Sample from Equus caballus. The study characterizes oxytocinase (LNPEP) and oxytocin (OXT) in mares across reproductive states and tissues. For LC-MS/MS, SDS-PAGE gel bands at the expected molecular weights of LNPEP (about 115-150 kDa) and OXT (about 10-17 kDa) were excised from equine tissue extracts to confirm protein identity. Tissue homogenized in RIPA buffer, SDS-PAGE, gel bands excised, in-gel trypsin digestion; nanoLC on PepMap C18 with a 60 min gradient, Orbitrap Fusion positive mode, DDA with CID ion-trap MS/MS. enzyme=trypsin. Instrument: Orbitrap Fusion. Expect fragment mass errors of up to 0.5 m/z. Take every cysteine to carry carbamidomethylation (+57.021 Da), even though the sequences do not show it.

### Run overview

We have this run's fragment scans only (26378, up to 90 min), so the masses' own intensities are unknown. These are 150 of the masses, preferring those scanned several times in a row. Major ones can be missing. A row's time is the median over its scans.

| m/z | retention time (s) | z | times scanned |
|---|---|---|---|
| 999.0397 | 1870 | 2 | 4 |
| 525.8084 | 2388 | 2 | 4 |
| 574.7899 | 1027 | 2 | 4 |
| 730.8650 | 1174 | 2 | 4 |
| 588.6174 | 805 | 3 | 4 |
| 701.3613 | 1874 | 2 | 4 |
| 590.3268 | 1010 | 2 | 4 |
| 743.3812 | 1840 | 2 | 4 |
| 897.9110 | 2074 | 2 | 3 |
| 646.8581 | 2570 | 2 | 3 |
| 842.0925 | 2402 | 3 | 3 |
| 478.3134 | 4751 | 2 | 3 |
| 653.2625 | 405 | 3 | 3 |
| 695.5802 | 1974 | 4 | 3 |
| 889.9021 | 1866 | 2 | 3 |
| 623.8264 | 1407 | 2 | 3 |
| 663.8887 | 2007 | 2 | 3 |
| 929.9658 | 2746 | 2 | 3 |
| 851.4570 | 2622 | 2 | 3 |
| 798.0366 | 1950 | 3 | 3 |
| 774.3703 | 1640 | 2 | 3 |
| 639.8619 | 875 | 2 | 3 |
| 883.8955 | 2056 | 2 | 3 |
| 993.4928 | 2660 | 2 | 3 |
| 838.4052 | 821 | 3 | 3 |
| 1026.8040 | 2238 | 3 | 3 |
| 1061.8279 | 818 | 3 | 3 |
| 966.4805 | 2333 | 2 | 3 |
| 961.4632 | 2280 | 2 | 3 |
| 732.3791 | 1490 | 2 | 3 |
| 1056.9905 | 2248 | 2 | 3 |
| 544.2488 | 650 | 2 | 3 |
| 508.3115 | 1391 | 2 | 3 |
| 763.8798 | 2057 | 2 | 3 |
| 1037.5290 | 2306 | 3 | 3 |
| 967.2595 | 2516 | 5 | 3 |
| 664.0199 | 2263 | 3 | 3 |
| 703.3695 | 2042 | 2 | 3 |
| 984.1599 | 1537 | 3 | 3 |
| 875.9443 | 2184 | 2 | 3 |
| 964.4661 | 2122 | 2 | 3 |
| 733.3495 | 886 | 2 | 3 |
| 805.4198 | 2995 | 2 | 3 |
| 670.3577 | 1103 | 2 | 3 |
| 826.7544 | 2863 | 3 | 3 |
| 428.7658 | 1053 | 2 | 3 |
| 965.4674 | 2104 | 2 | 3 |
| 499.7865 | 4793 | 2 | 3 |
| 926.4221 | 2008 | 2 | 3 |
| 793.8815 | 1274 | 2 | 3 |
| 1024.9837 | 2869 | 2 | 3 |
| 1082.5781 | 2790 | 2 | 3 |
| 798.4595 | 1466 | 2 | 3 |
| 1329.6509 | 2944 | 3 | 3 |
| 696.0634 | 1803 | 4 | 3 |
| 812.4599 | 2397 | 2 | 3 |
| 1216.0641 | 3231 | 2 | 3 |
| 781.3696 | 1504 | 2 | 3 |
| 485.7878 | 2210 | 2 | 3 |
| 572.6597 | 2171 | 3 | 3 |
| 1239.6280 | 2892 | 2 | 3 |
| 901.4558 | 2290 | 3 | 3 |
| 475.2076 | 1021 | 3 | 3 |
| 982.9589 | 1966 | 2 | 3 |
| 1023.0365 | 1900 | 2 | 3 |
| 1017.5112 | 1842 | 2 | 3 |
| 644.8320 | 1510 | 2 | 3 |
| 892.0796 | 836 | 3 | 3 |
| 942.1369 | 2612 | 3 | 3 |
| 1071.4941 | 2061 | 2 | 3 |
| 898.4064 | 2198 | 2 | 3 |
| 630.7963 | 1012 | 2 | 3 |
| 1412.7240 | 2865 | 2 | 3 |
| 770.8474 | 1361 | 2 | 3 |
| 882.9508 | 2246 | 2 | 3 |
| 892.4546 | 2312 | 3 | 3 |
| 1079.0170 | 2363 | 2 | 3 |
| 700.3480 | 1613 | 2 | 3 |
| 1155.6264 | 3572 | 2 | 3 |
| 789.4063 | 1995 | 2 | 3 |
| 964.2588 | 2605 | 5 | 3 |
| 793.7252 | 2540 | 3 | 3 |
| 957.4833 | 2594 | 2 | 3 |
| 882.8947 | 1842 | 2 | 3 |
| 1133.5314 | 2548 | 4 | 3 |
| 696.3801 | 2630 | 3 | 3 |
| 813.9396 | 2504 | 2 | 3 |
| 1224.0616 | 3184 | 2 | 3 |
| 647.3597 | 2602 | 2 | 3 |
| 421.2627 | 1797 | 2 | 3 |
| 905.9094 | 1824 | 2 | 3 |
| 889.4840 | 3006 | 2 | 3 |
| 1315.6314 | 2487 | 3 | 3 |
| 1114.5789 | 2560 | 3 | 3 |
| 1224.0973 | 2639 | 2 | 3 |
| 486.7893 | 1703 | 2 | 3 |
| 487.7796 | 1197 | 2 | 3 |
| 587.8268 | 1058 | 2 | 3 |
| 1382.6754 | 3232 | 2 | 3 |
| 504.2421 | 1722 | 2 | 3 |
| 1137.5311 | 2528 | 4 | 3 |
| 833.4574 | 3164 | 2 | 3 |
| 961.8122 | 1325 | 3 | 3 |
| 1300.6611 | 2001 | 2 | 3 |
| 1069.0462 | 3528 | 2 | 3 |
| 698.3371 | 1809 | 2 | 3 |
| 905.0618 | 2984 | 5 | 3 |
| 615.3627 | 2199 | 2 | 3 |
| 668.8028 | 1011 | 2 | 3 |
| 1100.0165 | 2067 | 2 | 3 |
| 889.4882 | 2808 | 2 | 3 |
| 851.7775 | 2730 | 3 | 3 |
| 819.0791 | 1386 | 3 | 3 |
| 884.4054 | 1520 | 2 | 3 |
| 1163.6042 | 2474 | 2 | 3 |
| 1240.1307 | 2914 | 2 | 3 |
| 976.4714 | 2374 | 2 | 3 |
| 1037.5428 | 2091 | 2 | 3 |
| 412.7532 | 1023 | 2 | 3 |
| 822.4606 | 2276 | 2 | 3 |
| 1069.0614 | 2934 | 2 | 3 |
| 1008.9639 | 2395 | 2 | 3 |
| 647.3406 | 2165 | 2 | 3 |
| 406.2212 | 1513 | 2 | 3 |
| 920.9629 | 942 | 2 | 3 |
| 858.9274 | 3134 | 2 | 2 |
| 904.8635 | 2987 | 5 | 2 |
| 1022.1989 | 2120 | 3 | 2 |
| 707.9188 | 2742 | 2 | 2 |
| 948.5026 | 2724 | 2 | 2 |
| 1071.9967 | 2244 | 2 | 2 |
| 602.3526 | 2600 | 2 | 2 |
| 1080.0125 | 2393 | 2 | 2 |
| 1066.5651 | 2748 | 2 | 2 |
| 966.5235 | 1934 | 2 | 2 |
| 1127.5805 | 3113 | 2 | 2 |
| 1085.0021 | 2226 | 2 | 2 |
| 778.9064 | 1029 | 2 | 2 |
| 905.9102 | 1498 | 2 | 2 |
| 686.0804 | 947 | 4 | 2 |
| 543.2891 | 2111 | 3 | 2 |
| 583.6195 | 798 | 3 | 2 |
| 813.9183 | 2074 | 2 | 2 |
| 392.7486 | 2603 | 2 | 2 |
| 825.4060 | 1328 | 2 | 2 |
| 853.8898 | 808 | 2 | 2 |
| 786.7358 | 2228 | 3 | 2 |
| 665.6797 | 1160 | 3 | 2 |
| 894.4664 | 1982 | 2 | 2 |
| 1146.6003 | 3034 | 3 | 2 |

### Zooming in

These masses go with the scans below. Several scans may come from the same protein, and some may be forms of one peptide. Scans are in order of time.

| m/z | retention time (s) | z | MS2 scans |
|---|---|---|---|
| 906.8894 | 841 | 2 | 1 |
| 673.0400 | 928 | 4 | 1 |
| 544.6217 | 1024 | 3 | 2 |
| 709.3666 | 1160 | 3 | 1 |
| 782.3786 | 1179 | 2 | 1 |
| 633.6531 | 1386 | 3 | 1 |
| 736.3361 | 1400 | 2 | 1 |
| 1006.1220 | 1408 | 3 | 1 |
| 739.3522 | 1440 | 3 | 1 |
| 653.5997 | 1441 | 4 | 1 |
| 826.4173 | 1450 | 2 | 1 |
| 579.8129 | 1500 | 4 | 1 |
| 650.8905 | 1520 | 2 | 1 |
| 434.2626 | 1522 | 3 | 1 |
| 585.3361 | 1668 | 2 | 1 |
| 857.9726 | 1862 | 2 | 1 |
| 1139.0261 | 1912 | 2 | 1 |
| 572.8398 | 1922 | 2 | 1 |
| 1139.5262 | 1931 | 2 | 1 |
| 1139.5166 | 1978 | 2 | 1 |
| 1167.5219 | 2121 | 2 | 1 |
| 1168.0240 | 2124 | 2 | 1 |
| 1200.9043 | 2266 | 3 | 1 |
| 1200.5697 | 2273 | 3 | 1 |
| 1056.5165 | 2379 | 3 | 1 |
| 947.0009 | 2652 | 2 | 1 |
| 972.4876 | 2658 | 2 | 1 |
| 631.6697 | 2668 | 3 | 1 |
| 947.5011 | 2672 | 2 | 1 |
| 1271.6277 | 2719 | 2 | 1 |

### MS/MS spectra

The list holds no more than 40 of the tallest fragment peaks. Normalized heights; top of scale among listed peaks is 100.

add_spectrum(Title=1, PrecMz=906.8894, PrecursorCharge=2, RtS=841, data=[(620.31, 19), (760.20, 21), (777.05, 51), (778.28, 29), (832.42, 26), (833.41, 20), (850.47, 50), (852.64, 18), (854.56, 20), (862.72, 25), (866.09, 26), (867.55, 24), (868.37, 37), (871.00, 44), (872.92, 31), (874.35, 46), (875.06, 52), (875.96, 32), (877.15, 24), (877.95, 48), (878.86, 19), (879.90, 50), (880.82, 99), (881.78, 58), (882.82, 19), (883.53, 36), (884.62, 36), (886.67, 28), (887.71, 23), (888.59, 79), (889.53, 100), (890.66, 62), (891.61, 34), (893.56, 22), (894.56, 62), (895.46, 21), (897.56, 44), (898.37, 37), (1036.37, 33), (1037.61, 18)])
Peptide: LFQNNCGETEQDTEK
Confidence in the match: 60%
Not ruled out: something unlisted (confidence 40%)
From: Endonuclease domain containing 1 (ENDOD1, F6RVV9), if the peptide is right
Interpreted peaks:
- 777.05: y13++ or b6
- 850.47: y7 or y14++
- 897.56: precursor-H2O++
- 1036.37: y9
- 760.20: b6-NH3
- 620.31: y5

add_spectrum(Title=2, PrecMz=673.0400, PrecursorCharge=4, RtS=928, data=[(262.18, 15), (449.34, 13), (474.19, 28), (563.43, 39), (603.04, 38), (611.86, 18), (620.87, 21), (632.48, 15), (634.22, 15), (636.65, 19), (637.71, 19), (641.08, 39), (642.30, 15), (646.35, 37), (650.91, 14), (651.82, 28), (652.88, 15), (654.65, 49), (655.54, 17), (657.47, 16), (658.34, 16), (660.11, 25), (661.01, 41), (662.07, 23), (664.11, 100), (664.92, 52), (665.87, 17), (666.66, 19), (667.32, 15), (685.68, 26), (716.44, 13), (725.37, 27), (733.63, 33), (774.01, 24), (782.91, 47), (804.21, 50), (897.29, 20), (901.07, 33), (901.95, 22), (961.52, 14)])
Peptide: ASRPPVCEDIDECRDPGTCPDSR
Confidence in the match: 90%
From: Latent-transforming growth factor beta-binding protein 3 (LTBP3, A0A3Q2H138)
Interpreted peaks:
- 782.91: y13++
- 661.01: y11++
- 563.43: b10++
- 901.07: b15++
- 474.19: y4
- 725.37: y12++
- 685.68: b12++
- 620.87: b11++
- 897.29: b8 or y15++
- 611.86: b11-H2O++
- 262.18: y2
- 634.22: y5
- 961.52: y16++
- 716.44: y12-H2O++
- 449.34: b8++

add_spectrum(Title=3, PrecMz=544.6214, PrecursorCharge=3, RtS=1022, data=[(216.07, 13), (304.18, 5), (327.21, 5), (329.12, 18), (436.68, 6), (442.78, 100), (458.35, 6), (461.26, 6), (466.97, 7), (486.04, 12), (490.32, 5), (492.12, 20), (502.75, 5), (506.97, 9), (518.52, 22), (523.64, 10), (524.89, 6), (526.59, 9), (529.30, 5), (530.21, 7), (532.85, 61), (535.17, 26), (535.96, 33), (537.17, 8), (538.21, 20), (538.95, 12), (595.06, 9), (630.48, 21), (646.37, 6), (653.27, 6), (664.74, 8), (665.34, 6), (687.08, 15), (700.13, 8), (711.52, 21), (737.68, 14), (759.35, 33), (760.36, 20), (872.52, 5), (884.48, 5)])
Peptide: GTTLALAHITPHDER
Confidence in the match: 99%
From: Cell surface glycoprotein MUC18 (MCAM, F6QTC2)
Interpreted peaks:
- 630.48: y11++
- 492.12: y13+++
- 538.21: y9++ or y4-H2O
- 687.08: y12++
- 737.68: y13++
- 595.06: y10++
- 664.74: b13++
- 653.27: y5
- 458.35: y12+++
- 304.18: y2
- 502.75: y8++
- 327.21: y5++
- 490.32: b10++

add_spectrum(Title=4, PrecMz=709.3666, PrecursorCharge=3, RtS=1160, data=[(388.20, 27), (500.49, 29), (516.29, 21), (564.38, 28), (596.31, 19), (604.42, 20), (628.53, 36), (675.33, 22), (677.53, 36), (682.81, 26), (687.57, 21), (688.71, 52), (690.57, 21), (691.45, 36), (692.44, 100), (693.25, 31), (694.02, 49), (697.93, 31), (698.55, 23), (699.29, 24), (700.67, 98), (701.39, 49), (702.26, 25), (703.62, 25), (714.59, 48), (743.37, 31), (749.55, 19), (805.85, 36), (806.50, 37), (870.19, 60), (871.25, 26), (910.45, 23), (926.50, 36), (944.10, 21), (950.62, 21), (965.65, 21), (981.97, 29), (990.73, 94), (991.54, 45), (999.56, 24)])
Peptide: VEADRGQELEQQNLQLQK
Confidence in the match: 99%
From: Cingulin (CGN, A0A9L0SDD3)
Interpreted peaks:
- 692.44: b12++
- 990.73: b17++
- 870.19: b15++
- 628.53: b11++
- 926.50: b16++
- 805.85: b14++
- 743.37: y6
- 564.38: b10++
- 388.20: y3
- 703.62: precursor-H2O+++
- 999.56: y8
- 516.29: y4
- 749.55: b13++

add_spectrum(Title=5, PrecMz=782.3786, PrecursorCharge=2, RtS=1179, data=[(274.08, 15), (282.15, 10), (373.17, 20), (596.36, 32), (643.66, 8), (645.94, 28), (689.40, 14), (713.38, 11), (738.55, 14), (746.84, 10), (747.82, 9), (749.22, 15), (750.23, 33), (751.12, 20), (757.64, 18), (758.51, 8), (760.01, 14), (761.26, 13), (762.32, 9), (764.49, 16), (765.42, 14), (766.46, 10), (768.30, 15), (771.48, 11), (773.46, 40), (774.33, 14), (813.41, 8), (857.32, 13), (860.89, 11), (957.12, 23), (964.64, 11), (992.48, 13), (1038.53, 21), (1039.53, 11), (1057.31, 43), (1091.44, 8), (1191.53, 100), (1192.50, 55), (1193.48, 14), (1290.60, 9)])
Peptide: LCVPAM[Oxidation]NVNDSVTK
Confidence in the match: 45%
Not ruled out: something unlisted (confidence 55%)
From: Adenosylhomocysteinase like 2 (AHCYL2, A0A3Q2HT50), if the peptide is right
Interpreted peaks:
- 1191.53: y11
- 1192.50: y11 isotope
- 773.46: precursor-H2O++
- 596.36: y11++
- 645.94: y12++
- 373.17: b3
- 274.08: b2
- 1290.60: y12

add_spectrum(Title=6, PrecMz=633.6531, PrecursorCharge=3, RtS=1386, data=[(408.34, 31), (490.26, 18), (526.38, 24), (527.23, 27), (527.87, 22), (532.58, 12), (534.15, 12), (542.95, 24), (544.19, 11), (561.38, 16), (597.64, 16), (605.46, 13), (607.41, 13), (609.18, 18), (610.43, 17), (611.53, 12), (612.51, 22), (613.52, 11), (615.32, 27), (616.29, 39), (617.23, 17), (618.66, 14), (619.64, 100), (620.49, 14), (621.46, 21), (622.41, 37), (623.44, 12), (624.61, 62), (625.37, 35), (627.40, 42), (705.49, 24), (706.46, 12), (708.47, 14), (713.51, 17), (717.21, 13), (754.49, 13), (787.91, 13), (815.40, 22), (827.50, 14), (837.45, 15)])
Peptide: DINKLEEQNPDIVSER
Confidence in the match: 90%
From: Tyrosine-protein kinase (JAK1, A0A3Q2HL76)
Interpreted peaks:
- 408.34: y7++
- 705.49: b12++
- 542.95: b9++
- 815.40: y7
- 490.26: y4
- 713.51: b6

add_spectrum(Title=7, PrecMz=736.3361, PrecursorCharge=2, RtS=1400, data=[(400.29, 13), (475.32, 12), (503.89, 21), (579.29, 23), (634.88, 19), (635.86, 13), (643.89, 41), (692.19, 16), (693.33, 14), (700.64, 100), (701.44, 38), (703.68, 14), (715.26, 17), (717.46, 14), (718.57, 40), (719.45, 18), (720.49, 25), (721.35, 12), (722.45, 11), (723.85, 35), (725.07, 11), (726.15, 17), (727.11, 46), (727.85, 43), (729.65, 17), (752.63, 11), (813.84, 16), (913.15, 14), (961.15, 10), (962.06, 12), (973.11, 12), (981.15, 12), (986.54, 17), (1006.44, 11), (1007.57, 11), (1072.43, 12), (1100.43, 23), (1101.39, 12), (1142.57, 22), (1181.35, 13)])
Peptide: NAWNSM[Oxidation]LNNYTK
Confidence in the match: 90%
From: C-4 methylsterol oxidase-like protein (MSMO1, F6Q532)
Interpreted peaks:
- 727.11: precursor-H2O++
- 643.89: y10++
- 720.49: b6
- 1100.43: y9
- 986.54: y8
- 1101.39: y9 isotope
- 721.35: b6 isotope
- 752.63: y6

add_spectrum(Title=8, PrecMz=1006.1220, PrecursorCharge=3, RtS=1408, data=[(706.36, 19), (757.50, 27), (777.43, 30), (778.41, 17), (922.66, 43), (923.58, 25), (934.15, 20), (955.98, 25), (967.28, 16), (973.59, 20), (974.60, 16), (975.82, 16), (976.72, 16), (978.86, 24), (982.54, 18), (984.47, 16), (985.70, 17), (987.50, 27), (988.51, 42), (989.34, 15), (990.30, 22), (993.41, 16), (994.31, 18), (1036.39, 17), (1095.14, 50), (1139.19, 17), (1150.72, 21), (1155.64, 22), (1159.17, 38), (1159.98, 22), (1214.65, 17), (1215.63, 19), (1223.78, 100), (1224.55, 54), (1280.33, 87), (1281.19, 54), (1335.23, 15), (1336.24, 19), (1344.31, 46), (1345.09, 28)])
Peptide: SGALQIEQSEESDQGKYECVATNSAGTR isolated at M+1
Confidence in the match: 75%
Not ruled out: SGALQIEQSEESDQ[Deamidated]GKYECVATNSAGTR (confidence 5%); something unlisted (confidence 20%)
From: a variant or close relative of Receptor-type tyrosine-protein phosphatase F (PTPRF, F7DNP8), if the peptide is right
Interpreted peaks for the first candidate:
- 1223.78: y22++
- 1280.33: y23++
- 1095.14: y20++
- 1344.31: y24++
- 922.66: y17++
- 1159.17: y21++
- 777.43: y8
- 757.50: y14++
- 990.30: b18++
- 706.36: y7
- 1036.39: y10
- 778.41: y8 isotope

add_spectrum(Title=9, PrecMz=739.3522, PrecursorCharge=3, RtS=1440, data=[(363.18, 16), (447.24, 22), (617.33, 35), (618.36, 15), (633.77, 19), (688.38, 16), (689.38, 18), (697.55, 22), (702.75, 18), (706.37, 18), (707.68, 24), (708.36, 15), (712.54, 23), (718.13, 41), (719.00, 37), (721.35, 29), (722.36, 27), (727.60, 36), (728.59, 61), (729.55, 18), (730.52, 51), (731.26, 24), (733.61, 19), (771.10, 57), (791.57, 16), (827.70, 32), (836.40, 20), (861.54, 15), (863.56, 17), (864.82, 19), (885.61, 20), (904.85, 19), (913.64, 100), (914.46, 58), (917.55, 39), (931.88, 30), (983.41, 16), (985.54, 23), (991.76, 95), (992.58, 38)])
Peptide: SM[Oxidation]GVTALFDKNSNM[Oxidation]AGISGQR
Confidence in the match: 90%
From: Serpin family D member 1 (SERPIND1, F7BM31)
Interpreted peaks:
- 913.64: y17++
- 991.76: y19++
- 771.10: y14++
- 617.33: y6
- 827.70: y15++
- 447.24: y4
- 697.55: y13++
- 885.61: b17++
- 733.61: precursor-H2O+++
- 363.18: a4
- 688.38: y7
- 791.57: b15-H2O++
- 618.36: y6 isotope

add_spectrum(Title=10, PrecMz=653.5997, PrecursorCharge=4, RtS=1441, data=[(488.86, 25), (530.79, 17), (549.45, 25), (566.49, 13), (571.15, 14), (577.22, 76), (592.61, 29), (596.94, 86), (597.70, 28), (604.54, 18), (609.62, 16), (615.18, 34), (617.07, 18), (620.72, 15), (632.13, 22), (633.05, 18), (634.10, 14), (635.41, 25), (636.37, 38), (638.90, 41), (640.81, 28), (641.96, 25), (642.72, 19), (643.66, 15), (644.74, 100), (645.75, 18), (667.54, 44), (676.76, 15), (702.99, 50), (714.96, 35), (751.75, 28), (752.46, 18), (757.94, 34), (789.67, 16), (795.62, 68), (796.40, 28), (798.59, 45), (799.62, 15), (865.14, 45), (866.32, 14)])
Peptide: LLLENNANPNLATTAGHTPLHTAAR isolated at M+1
Confidence in the match: 98%
From: Ankyrin-1 (ANK1, A0A3Q2H0W2)
Interpreted peaks:
- 577.22: y17+++
- 795.62: y23+++ or b16-H2O++
- 702.99: y14++
- 865.14: y17++
- 667.54: y13++
- 638.90: y19+++
- 714.96: y21+++
- 615.18: y18+++
- 757.94: y22+++
- 617.07: y12++

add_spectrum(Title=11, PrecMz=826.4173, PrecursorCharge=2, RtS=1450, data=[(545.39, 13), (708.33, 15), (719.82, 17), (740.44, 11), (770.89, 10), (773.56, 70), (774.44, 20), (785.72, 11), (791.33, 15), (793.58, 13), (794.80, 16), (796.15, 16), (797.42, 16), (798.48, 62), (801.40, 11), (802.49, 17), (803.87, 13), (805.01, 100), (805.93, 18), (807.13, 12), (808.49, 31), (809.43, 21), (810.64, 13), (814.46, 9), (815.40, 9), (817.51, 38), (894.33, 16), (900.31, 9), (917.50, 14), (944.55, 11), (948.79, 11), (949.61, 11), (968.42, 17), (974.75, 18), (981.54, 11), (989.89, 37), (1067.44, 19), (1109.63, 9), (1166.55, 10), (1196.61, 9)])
Peptide: ELVNSQSSVYEIQR
Confidence in the match: 90%
From: Maestro heat like repeat family member 1 (MROH1, A0A9L0QY36)
Interpreted peaks:
- 817.51: precursor-H2O++
- 894.33: y7
- 708.33: y5
- 545.39: y4
- 944.55: b9
- 981.54: y8
- 740.44: b7-H2O
- 1109.63: y9
- 1196.61: y10

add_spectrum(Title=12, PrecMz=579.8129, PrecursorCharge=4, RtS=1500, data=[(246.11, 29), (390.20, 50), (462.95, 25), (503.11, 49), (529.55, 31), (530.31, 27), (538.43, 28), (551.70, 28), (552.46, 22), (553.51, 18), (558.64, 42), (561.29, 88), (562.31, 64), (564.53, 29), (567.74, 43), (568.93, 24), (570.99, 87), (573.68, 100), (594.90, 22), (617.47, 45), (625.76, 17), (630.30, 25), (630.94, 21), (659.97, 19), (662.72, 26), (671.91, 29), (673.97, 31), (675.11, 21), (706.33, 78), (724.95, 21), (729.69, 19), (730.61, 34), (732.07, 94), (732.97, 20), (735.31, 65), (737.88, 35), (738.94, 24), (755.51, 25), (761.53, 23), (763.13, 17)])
Against scan 3, the neutral mass is about 684.38 Da heavier. The peaks in common include scan 3's y10++, y11++ and y13++.
Peptide: LSLQDKGTTLALAHITPHDER
Confidence in the match: 85%
Not ruled out: something unlisted (confidence 15%)
From: Cell surface glycoprotein MUC18 (MCAM, F6QTC2)
Interpreted peaks:
- 706.33: y19+++
- 735.31: y20+++
- 737.88: y13++
- 529.55: b10++
- 671.91: b19+++
- 630.30: y11++
- 594.90: y10++
- 625.76: y17+++

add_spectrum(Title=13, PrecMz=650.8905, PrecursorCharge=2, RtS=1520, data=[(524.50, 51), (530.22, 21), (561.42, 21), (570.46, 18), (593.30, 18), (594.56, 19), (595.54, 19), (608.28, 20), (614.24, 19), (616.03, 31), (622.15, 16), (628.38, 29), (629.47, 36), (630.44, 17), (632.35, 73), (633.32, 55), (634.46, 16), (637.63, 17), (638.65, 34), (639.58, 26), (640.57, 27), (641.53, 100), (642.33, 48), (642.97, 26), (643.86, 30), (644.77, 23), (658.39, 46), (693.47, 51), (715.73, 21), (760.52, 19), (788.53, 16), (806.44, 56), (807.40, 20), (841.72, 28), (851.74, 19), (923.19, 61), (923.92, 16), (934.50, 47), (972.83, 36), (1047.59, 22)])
Peptide: GPVLQLYNLKR
Confidence in the match: 99%
From: Cell surface glycoprotein MUC18 (MCAM, F6QTC2)
Interpreted peaks:
- 641.53: precursor-H2O++
- 806.44: y6
- 693.47: y5
- 524.50: y8++
- 934.50: y7
- 1047.59: y8
- 530.22: y4
- 807.40: y6 isotope
- 608.28: b6

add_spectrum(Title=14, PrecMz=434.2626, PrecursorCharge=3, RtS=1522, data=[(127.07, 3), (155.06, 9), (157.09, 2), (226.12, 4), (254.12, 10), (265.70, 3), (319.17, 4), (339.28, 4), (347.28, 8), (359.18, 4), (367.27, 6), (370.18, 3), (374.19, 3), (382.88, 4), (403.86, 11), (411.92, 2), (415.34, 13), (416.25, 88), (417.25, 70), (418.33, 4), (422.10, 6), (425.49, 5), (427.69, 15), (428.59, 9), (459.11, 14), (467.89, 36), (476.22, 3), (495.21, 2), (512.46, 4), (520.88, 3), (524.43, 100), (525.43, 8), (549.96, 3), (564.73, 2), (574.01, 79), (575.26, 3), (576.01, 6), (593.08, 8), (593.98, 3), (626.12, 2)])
Peptide: GPVLQLYNLKR
Confidence in the match: 99%
From: Cell surface glycoprotein MUC18 (MCAM, F6QTC2)
Interpreted peaks:
- 524.43: y8++
- 416.25: y3
- 574.01: y9++
- 467.89: y7++
- 415.34: y10+++
- 403.86: y6++
- 254.12: b3
- 155.06: b2
- 347.28: y5++
- 367.27: b4
- 226.12: a3
- 127.07: a2
- 495.21: b5
- 157.09: y1-H2O

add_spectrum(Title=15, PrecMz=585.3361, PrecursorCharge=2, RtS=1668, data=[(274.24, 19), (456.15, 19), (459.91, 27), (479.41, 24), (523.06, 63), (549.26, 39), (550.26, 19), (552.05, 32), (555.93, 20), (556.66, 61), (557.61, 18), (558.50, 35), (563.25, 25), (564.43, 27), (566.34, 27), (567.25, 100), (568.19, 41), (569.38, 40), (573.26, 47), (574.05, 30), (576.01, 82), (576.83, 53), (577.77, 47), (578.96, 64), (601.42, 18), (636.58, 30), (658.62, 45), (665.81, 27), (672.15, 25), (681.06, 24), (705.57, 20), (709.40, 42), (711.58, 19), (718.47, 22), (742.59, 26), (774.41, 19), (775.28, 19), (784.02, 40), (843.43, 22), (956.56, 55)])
Peptide: NVLELNNVVR
Confidence in the match: 99%
From: Receptor-type tyrosine-protein phosphatase F (PTPRF, F7DNP8)
Interpreted peaks:
- 576.01: precursor-H2O++
- 956.56: y8
- 843.43: y7
- 456.15: b4
- 274.24: y2
- 601.42: y5

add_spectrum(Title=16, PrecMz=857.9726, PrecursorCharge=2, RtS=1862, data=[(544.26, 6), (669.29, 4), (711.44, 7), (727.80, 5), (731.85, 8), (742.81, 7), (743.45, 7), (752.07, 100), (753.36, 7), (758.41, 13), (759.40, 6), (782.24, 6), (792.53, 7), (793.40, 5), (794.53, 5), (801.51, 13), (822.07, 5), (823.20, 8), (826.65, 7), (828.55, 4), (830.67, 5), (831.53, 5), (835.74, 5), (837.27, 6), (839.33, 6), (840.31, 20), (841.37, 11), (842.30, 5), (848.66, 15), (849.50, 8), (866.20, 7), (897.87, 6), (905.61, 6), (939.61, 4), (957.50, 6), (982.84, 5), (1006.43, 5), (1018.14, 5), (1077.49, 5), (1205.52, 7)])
Peptide: LVPTVQATFPENAVTK
Confidence in the match: 90%
From: Ankyrin-1 (ANK1, A0A3Q2H0W2)
Interpreted peaks:
- 752.07: y14++
- 848.66: precursor-H2O++
- 758.41: y7
- 801.51: y15++
- 1205.52: y11
- 957.50: b9
- 759.40: y7 isotope
- 1077.49: y10
- 1006.43: y9
- 939.61: b9-H2O

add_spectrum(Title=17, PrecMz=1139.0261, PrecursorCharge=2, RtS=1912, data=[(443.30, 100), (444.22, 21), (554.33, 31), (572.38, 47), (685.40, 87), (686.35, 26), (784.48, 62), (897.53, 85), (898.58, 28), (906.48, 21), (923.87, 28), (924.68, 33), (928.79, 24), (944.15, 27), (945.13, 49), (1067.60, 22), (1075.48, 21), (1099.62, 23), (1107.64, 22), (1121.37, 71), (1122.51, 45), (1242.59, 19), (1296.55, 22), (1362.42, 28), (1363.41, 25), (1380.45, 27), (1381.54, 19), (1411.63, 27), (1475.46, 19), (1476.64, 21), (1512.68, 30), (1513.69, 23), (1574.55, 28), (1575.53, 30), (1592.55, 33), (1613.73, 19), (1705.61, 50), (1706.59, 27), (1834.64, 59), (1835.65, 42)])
Peptide: EM[Oxidation]EEETTDDNGILVLEPAQK
Confidence in the match: 99%
From: Cell surface glycoprotein MUC18 (MCAM, F6QTC2)
Interpreted peaks:
- 443.30: y4
- 685.40: y6
- 897.53: y8
- 784.48: y7
- 1834.64: b16
- 1705.61: b15
- 572.38: y5
- 1835.65: b16 isotope
- 1592.55: b14
- 1512.68: y14
- 1575.53: b14-H2O isotope
- 1574.55: b14-H2O
- 898.58: y8 isotope
- 1362.42: b12-H2O
- 1411.63: y13
- 1706.59: b15 isotope
- 1380.45: b12
- 686.35: y6 isotope
- 1513.69: y14 isotope
- 1296.55: y12
- 1067.60: y10
- 1476.64: b13-NH3
- 444.22: y4 isotope
- 1381.54: b12 isotope
- 1613.73: y15
- 1475.46: b13-H2O

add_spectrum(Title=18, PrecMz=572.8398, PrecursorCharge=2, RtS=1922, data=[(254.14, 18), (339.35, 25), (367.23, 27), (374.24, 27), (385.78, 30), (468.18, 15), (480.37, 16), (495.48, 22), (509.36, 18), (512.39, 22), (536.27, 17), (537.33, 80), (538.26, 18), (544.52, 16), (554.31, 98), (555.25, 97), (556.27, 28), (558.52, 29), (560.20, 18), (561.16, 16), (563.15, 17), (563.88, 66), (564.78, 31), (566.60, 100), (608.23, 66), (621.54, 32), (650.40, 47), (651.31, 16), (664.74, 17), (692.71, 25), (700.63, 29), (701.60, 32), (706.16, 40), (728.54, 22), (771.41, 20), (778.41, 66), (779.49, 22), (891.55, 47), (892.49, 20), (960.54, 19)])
Relative to scan 13, the neutral mass is about 156.10 Da lighter. Shared peaks include that scan's b6. Shifted by that mass: scan 13's y4 to 374.24 (y3 here), y5 to 537.33 (y4 here), y6 to 650.40 (y5 here), y7 to 778.41 (y6 here), y8 to 891.55 (y7 here).
Peptide: GPVLQLYNLK
Confidence in the match: 99%
From: Cell surface glycoprotein MUC18 (MCAM, F6QTC2)
Interpreted peaks:
- 537.33: y4
- 778.41: y6
- 608.23: b6
- 563.88: precursor-H2O++
- 650.40: y5
- 891.55: y7
- 367.23: b4
- 374.24: y3
- 779.49: y6 isotope
- 892.49: y7 isotope
- 771.41: b7
- 254.14: b3
- 538.26: y4 isotope
- 651.31: y5 isotope
- 544.52: y9++

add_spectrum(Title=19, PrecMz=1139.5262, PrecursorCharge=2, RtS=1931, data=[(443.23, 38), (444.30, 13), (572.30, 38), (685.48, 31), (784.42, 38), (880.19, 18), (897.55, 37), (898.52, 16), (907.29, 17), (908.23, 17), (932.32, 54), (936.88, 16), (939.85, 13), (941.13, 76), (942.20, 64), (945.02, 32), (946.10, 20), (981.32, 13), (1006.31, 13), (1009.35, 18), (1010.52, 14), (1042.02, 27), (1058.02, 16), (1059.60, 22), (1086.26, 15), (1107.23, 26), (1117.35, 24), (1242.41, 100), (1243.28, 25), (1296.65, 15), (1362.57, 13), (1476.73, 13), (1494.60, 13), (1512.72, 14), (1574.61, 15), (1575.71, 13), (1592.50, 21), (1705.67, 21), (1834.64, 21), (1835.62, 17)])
Peptide: EM[Oxidation]EEETTDDNGILVLEPAQK isolated at M+1
Confidence in the match: 90%
From: Cell surface glycoprotein MUC18 (MCAM, F6QTC2)
Interpreted peaks:
- 784.42: y7
- 443.23: y4
- 572.30: y5
- 897.55: y8
- 685.48: y6
- 1834.64: b16
- 1705.67: b15
- 1592.50: b14
- 1835.62: b16 isotope
- 898.52: y8 isotope
- 1296.65: y12
- 1574.61: b14-H2O
- 1512.72: y14
- 981.32: b8
- 1575.71: b14-H2O isotope
- 444.30: y4 isotope
- 1362.57: b12-H2O

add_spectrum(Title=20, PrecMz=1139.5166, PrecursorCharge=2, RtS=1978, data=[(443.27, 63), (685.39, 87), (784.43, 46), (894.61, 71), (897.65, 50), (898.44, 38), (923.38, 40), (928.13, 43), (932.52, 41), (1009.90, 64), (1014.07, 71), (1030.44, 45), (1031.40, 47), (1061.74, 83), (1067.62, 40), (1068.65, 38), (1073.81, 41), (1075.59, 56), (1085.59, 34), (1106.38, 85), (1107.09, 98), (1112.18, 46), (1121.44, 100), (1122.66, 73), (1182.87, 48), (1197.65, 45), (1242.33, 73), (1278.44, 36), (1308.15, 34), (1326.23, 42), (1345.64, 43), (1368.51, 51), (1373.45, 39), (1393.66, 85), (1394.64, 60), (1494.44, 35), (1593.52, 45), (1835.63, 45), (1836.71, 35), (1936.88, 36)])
Compared with scan 17, this peptide measures about 0.98 Da heavier. Recurring here: that scan's y4, y6, y7, y8 and y10.
Peptide: EM[Oxidation]EEETTDDN[Deamidated]GILVLEPAQK
Confidence in the match: 80%
Not ruled out: something unlisted (confidence 20%)
From: Cell surface glycoprotein MUC18 (MCAM, F6QTC2), if the peptide is right
Interpreted peaks:
- 685.39: y6
- 443.27: y4
- 897.65: y8
- 1182.87: y11
- 784.43: y7
- 1835.63: b16
- 1593.52: b14
- 1067.62: y10
- 1494.44: b13
- 1836.71: b16 isotope

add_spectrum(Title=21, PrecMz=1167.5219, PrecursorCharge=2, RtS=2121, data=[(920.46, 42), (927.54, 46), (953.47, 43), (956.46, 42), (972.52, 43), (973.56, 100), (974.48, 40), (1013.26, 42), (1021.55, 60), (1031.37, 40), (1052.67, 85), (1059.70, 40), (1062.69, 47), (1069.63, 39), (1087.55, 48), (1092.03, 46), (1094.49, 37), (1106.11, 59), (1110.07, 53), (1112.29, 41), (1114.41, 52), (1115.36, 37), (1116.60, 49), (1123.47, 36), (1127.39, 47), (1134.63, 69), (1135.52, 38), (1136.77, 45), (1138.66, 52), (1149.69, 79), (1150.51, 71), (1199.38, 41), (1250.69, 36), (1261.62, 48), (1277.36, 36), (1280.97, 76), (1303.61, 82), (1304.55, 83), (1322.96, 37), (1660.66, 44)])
Peptide: TEQDEAGNWSEDEDQIVQLK
Confidence in the match: 90%
From: Dihydropyrimidine dehydrogenase [NADP(+)] (DPYD, A0A9L0RNT1)
Interpreted peaks:
- 1052.67: y18++
- 1304.55: y11 isotope
- 1303.61: y11
- 1087.55: y9
- 1660.66: y14
- 972.52: y8
- 1031.37: b9

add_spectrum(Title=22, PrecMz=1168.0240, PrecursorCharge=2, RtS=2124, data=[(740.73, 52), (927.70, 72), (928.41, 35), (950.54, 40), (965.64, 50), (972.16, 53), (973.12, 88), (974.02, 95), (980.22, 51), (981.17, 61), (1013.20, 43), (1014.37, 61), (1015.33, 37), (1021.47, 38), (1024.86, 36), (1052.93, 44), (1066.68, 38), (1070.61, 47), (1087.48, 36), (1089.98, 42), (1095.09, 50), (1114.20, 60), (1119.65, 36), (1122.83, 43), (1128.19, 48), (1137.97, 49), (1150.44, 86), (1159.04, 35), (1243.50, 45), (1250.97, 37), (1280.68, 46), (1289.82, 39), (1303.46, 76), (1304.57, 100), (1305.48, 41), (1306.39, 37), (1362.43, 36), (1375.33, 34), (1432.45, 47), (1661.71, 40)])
Peptide: TEQDEAGNWSEDEDQIVQLK isolated at M+1
Confidence in the match: 55%
Not ruled out: something unlisted (confidence 45%)
From: Dihydropyrimidine dehydrogenase [NADP(+)] (DPYD, A0A9L0RNT1), if the peptide is right
Interpreted peaks:
- 1303.46: y11
- 1014.37: b9-NH3
- 1015.33: b9-NH3 isotope
- 1087.48: y9
- 1362.43: b12

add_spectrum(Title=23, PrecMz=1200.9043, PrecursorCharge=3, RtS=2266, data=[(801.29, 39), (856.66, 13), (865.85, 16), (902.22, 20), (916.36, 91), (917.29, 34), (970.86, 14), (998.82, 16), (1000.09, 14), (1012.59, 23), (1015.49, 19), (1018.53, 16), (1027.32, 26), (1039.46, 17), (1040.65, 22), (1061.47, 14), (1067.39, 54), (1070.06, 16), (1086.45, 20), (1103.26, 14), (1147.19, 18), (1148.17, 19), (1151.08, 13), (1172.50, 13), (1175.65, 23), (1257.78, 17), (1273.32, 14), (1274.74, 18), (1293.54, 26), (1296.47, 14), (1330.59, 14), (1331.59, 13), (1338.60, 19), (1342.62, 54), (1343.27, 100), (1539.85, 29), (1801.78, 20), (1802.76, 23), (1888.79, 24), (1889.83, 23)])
Peptide: SPTVAGPEPAPVQVAEEAASPAAEEGAAVDPGSDGSPGK isolated at M+1
Confidence in the match: 90%
From: Alpha-adducin (ADD1, A0A9L0S6Z9)
Interpreted peaks:
- 916.36: y10
- 1342.62: b29++
- 801.29: y9
- 917.29: y10 isotope
- 1293.54: b28++
- 1888.79: b20
- 1889.83: b20 isotope
- 1802.76: b19 isotope
- 1086.45: y12
- 1801.78: b19
- 1338.60: y29-NH3++ or y29-H2O++
- 1015.49: y11
- 1257.78: b27++
- 865.85: b18++
- 1330.59: b14
- 970.86: y22++
- 1331.59: b14 isotope
- 856.66: y19++

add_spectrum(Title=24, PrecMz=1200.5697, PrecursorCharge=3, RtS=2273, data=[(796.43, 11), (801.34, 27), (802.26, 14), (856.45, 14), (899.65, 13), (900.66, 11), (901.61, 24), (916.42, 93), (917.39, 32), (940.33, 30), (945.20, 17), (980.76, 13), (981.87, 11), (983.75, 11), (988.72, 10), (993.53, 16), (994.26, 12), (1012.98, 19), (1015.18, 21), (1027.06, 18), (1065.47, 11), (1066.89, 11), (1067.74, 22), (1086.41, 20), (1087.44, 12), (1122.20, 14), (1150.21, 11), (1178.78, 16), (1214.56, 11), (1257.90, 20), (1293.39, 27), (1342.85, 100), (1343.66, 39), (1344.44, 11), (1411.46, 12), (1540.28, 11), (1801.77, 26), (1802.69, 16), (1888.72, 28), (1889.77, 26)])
Peptide: SPTVAGPEPAPVQVAEEAASPAAEEGAAVDPGSDGSPGK
Confidence in the match: 60%
Not ruled out: something unlisted (confidence 40%)
From: Alpha-adducin (ADD1, A0A9L0S6Z9), if the peptide is right
Interpreted peaks:
- 1342.85: b29++
- 916.42: y10
- 917.39: y10 isotope
- 1888.72: b20
- 801.34: y9
- 1293.39: b28++
- 1889.77: b20 isotope
- 1801.77: b19
- 901.61: b19++
- 1015.18: y11
- 1257.90: b27++
- 1086.41: y12
- 945.20: b20++
- 993.53: b21++
- 1802.69: b19 isotope
- 802.26: y9 isotope
- 856.45: y19++
- 899.65: y20++
- 1087.44: y12 isotope
- 1214.56: y14

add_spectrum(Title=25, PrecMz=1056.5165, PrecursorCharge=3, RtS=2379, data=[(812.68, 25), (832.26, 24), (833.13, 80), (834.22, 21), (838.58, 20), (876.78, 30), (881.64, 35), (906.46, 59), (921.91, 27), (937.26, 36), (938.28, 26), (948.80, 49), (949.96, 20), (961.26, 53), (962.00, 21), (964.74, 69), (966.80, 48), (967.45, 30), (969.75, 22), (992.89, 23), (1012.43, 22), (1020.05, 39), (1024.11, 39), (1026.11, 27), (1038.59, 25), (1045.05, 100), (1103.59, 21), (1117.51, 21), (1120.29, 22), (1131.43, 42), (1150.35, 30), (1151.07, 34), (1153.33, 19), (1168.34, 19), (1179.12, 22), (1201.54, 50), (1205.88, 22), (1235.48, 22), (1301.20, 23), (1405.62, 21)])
Peptide: APEEPSIQVNAVGISVNSQEPEEVATCVGR isolated at M+1
Confidence in the match: 30%
Not ruled out: something unlisted (confidence 70%)
From: Cell surface glycoprotein MUC18 (MCAM, F6QTC2), if the peptide is right
Interpreted peaks:
- 961.26: b19++
- 966.80: y18++
- 881.64: y16++
- 1235.48: b12
- 1405.62: b14
- 1117.51: y10

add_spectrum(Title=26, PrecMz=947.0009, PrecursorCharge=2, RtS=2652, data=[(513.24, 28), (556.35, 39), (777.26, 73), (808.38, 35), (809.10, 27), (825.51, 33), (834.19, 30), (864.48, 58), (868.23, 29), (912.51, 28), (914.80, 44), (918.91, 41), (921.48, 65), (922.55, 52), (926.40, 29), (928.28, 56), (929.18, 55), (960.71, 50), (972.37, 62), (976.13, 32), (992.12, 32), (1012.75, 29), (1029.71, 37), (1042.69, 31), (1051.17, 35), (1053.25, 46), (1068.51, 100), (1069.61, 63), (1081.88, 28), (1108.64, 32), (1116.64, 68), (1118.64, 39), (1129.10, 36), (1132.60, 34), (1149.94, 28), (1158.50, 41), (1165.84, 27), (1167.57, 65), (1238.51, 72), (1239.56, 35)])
Peptide: TQLVNVAVFGSPWM[Oxidation]TVK
Confidence in the match: 90%
From: Cell surface glycoprotein MUC18 (MCAM, F6QTC2)
Interpreted peaks:
- 1068.51: y9
- 777.26: y6
- 1238.51: y11
- 1116.64: b11
- 921.48: y8
- 1167.57: y10
- 1069.61: y9 isotope
- 864.48: y7
- 556.35: b5
- 1029.71: b10
- 1239.56: y11 isotope
- 825.51: b8

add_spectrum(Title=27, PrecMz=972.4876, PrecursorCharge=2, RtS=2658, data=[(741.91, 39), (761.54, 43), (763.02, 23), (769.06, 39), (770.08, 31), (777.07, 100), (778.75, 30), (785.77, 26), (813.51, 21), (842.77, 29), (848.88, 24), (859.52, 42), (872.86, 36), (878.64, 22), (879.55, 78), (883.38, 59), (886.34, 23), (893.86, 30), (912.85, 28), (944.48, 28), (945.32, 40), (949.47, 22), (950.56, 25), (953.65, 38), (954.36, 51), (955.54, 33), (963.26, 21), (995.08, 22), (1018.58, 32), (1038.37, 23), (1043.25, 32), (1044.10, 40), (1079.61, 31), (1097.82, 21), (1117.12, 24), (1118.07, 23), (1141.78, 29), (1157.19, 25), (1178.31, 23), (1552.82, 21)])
Peptide: no confident match

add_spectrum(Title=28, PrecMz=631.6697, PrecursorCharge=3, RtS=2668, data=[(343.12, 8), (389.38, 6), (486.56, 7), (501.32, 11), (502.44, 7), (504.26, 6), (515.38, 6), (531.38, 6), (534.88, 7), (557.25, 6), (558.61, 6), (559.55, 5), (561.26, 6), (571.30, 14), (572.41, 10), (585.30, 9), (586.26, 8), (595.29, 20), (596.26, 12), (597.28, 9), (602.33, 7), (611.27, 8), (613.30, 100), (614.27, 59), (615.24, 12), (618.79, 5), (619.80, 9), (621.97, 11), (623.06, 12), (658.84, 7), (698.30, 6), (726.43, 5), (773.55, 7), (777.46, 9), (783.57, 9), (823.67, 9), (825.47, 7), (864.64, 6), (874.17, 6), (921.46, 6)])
The same neutral mass as scan 26, at another charge and at about the same time. Recurring here: scan 26's b8, y6 and y8.
Peptide: TQLVNVAVFGSPWM[Oxidation]TVK
Confidence in the match: 90%
From: Cell surface glycoprotein MUC18 (MCAM, F6QTC2)
Interpreted peaks:
- 619.80: y11++
- 777.46: y6
- 343.12: b3
- 534.88: y9++
- 825.47: b8
- 874.17: b16++
- 515.38: b10++
- 921.46: y8
- 389.38: y6++

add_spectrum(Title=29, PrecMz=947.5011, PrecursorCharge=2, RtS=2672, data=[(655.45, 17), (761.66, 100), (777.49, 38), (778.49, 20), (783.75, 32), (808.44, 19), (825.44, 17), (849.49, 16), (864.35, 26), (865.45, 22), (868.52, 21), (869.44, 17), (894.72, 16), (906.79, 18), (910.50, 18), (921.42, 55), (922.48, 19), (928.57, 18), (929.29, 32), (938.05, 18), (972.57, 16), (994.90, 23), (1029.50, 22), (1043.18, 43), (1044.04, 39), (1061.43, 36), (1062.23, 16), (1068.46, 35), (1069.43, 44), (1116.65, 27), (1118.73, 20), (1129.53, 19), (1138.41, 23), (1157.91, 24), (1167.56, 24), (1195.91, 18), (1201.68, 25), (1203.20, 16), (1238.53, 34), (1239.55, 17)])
Peptide: TQLVNVAVFGSPWM[Oxidation]TVK isolated at M+1
Confidence in the match: 80%
Not ruled out: TQLVNVAVFGSP[Oxidation]WMTVK isolated at M+1 (confidence 10%)
From: Cell surface glycoprotein MUC18 (MCAM, F6QTC2)
Interpreted peaks for the first candidate:
- 921.42: y8
- 777.49: y6
- 1068.46: y9
- 1238.53: y11
- 1116.65: b11
- 864.35: y7
- 1167.56: y10
- 1029.50: b10
- 778.49: y6 isotope
- 808.44: b8-NH3
- 922.48: y8 isotope
- 938.05: precursor-H2O++
- 825.44: b8
- 655.45: b6
- 1239.55: y11 isotope
- 972.57: b9

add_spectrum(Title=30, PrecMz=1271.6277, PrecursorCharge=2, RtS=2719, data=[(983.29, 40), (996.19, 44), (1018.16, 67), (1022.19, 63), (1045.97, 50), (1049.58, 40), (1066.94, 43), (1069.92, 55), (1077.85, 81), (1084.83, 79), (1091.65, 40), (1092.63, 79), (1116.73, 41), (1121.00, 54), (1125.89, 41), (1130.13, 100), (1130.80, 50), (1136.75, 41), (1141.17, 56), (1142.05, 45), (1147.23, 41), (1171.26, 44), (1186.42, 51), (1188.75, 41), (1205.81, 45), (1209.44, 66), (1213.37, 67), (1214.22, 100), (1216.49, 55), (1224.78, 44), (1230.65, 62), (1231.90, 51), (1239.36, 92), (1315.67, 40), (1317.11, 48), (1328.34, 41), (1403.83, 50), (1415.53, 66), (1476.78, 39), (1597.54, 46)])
Peptide: AHRWGTPAPAADLLHRCAQCPR isolated at M+1
Confidence in the match: 30%
Not ruled out: something unlisted (confidence 70%)
Interpreted peaks:
- 1084.83: y8
- 1231.90: b12
- 1045.97: b10
- 1116.73: b11

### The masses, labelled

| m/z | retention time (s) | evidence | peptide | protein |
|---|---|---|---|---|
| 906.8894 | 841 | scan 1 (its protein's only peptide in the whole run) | LFQNNCGETEQDTEK (uncertain) | ENDOD1, if the peptide is right (rests on one peptide) |
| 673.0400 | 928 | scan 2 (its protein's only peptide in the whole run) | ASRPPVCEDIDECRDPGTCPDSR | LTBP3 (rests on one peptide) |
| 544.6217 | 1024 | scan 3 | GTTLALAHITPHDER | MCAM |
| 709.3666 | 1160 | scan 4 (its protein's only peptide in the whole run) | VEADRGQELEQQNLQLQK | CGN (rests on one peptide) |
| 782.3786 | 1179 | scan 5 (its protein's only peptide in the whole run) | LCVPAM[Oxidation]NVNDSVTK (only a guess) | AHCYL2, if the peptide is right (rests on one peptide) |
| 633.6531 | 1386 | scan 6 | DINKLEEQNPDIVSER | JAK1 |
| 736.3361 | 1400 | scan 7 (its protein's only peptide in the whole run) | NAWNSM[Oxidation]LNNYTK | MSMO1 (rests on one peptide) |
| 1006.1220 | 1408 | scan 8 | SGALQIEQSEESDQGKYECVATNSAGTR isolated at M+1 (uncertain) | a variant or close relative of PTPRF, if the peptide is right |
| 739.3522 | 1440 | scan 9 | SM[Oxidation]GVTALFDKNSNM[Oxidation]AGISGQR | SERPIND1 |
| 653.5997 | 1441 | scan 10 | LLLENNANPNLATTAGHTPLHTAAR isolated at M+1 | ANK1 |
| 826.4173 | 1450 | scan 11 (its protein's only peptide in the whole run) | ELVNSQSSVYEIQR | MROH1 (rests on one peptide) |
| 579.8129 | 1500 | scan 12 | LSLQDKGTTLALAHITPHDER | MCAM |
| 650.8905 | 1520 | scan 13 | GPVLQLYNLKR | MCAM |
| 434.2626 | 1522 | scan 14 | GPVLQLYNLKR | MCAM |
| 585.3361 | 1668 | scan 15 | NVLELNNVVR | PTPRF |
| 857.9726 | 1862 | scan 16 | LVPTVQATFPENAVTK | ANK1 |
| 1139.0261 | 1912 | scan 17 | EM[Oxidation]EEETTDDNGILVLEPAQK | MCAM |
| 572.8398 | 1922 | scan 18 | GPVLQLYNLK | MCAM |
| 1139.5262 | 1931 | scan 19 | EM[Oxidation]EEETTDDNGILVLEPAQK isolated at M+1 | MCAM |
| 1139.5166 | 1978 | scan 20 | EM[Oxidation]EEETTDDN[Deamidated]GILVLEPAQK (uncertain) | MCAM, if the peptide is right |
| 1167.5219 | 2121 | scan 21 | TEQDEAGNWSEDEDQIVQLK | DPYD |
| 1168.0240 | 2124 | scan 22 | TEQDEAGNWSEDEDQIVQLK isolated at M+1 (uncertain) | DPYD, if the peptide is right |
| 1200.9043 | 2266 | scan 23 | SPTVAGPEPAPVQVAEEAASPAAEEGAAVDPGSDGSPGK isolated at M+1 | ADD1 |
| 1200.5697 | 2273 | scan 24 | SPTVAGPEPAPVQVAEEAASPAAEEGAAVDPGSDGSPGK (uncertain) | ADD1, if the peptide is right |
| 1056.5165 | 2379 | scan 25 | APEEPSIQVNAVGISVNSQEPEEVATCVGR isolated at M+1 (only a guess) | MCAM, if the peptide is right |
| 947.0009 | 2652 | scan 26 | TQLVNVAVFGSPWM[Oxidation]TVK | MCAM |
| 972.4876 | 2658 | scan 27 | unknown | - |
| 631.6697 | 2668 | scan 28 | TQLVNVAVFGSPWM[Oxidation]TVK | MCAM |
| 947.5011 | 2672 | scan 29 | TQLVNVAVFGSPWM[Oxidation]TVK isolated at M+1 (site uncertain) | MCAM |
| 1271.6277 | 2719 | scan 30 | AHRWGTPAPAADLLHRCAQCPR isolated at M+1 (only a guess) | - |

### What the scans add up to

- Scans 3, 12, 13, 14, 17, 18, 19, 26, 28 and 29: 6 peptides of Cell surface glycoprotein MUC18 (MCAM, F6QTC2). These scans cover residues 92-112, 293-312, 389-399 and 420-436 of its 662 residues. Scans 20 and 25 may belong here too.
- Scans 10 and 16: 2 peptides of Ankyrin-1 (ANK1, A0A3Q2H0W2). These scans cover residues 521-545 and 1128-1143 of its 1921 residues.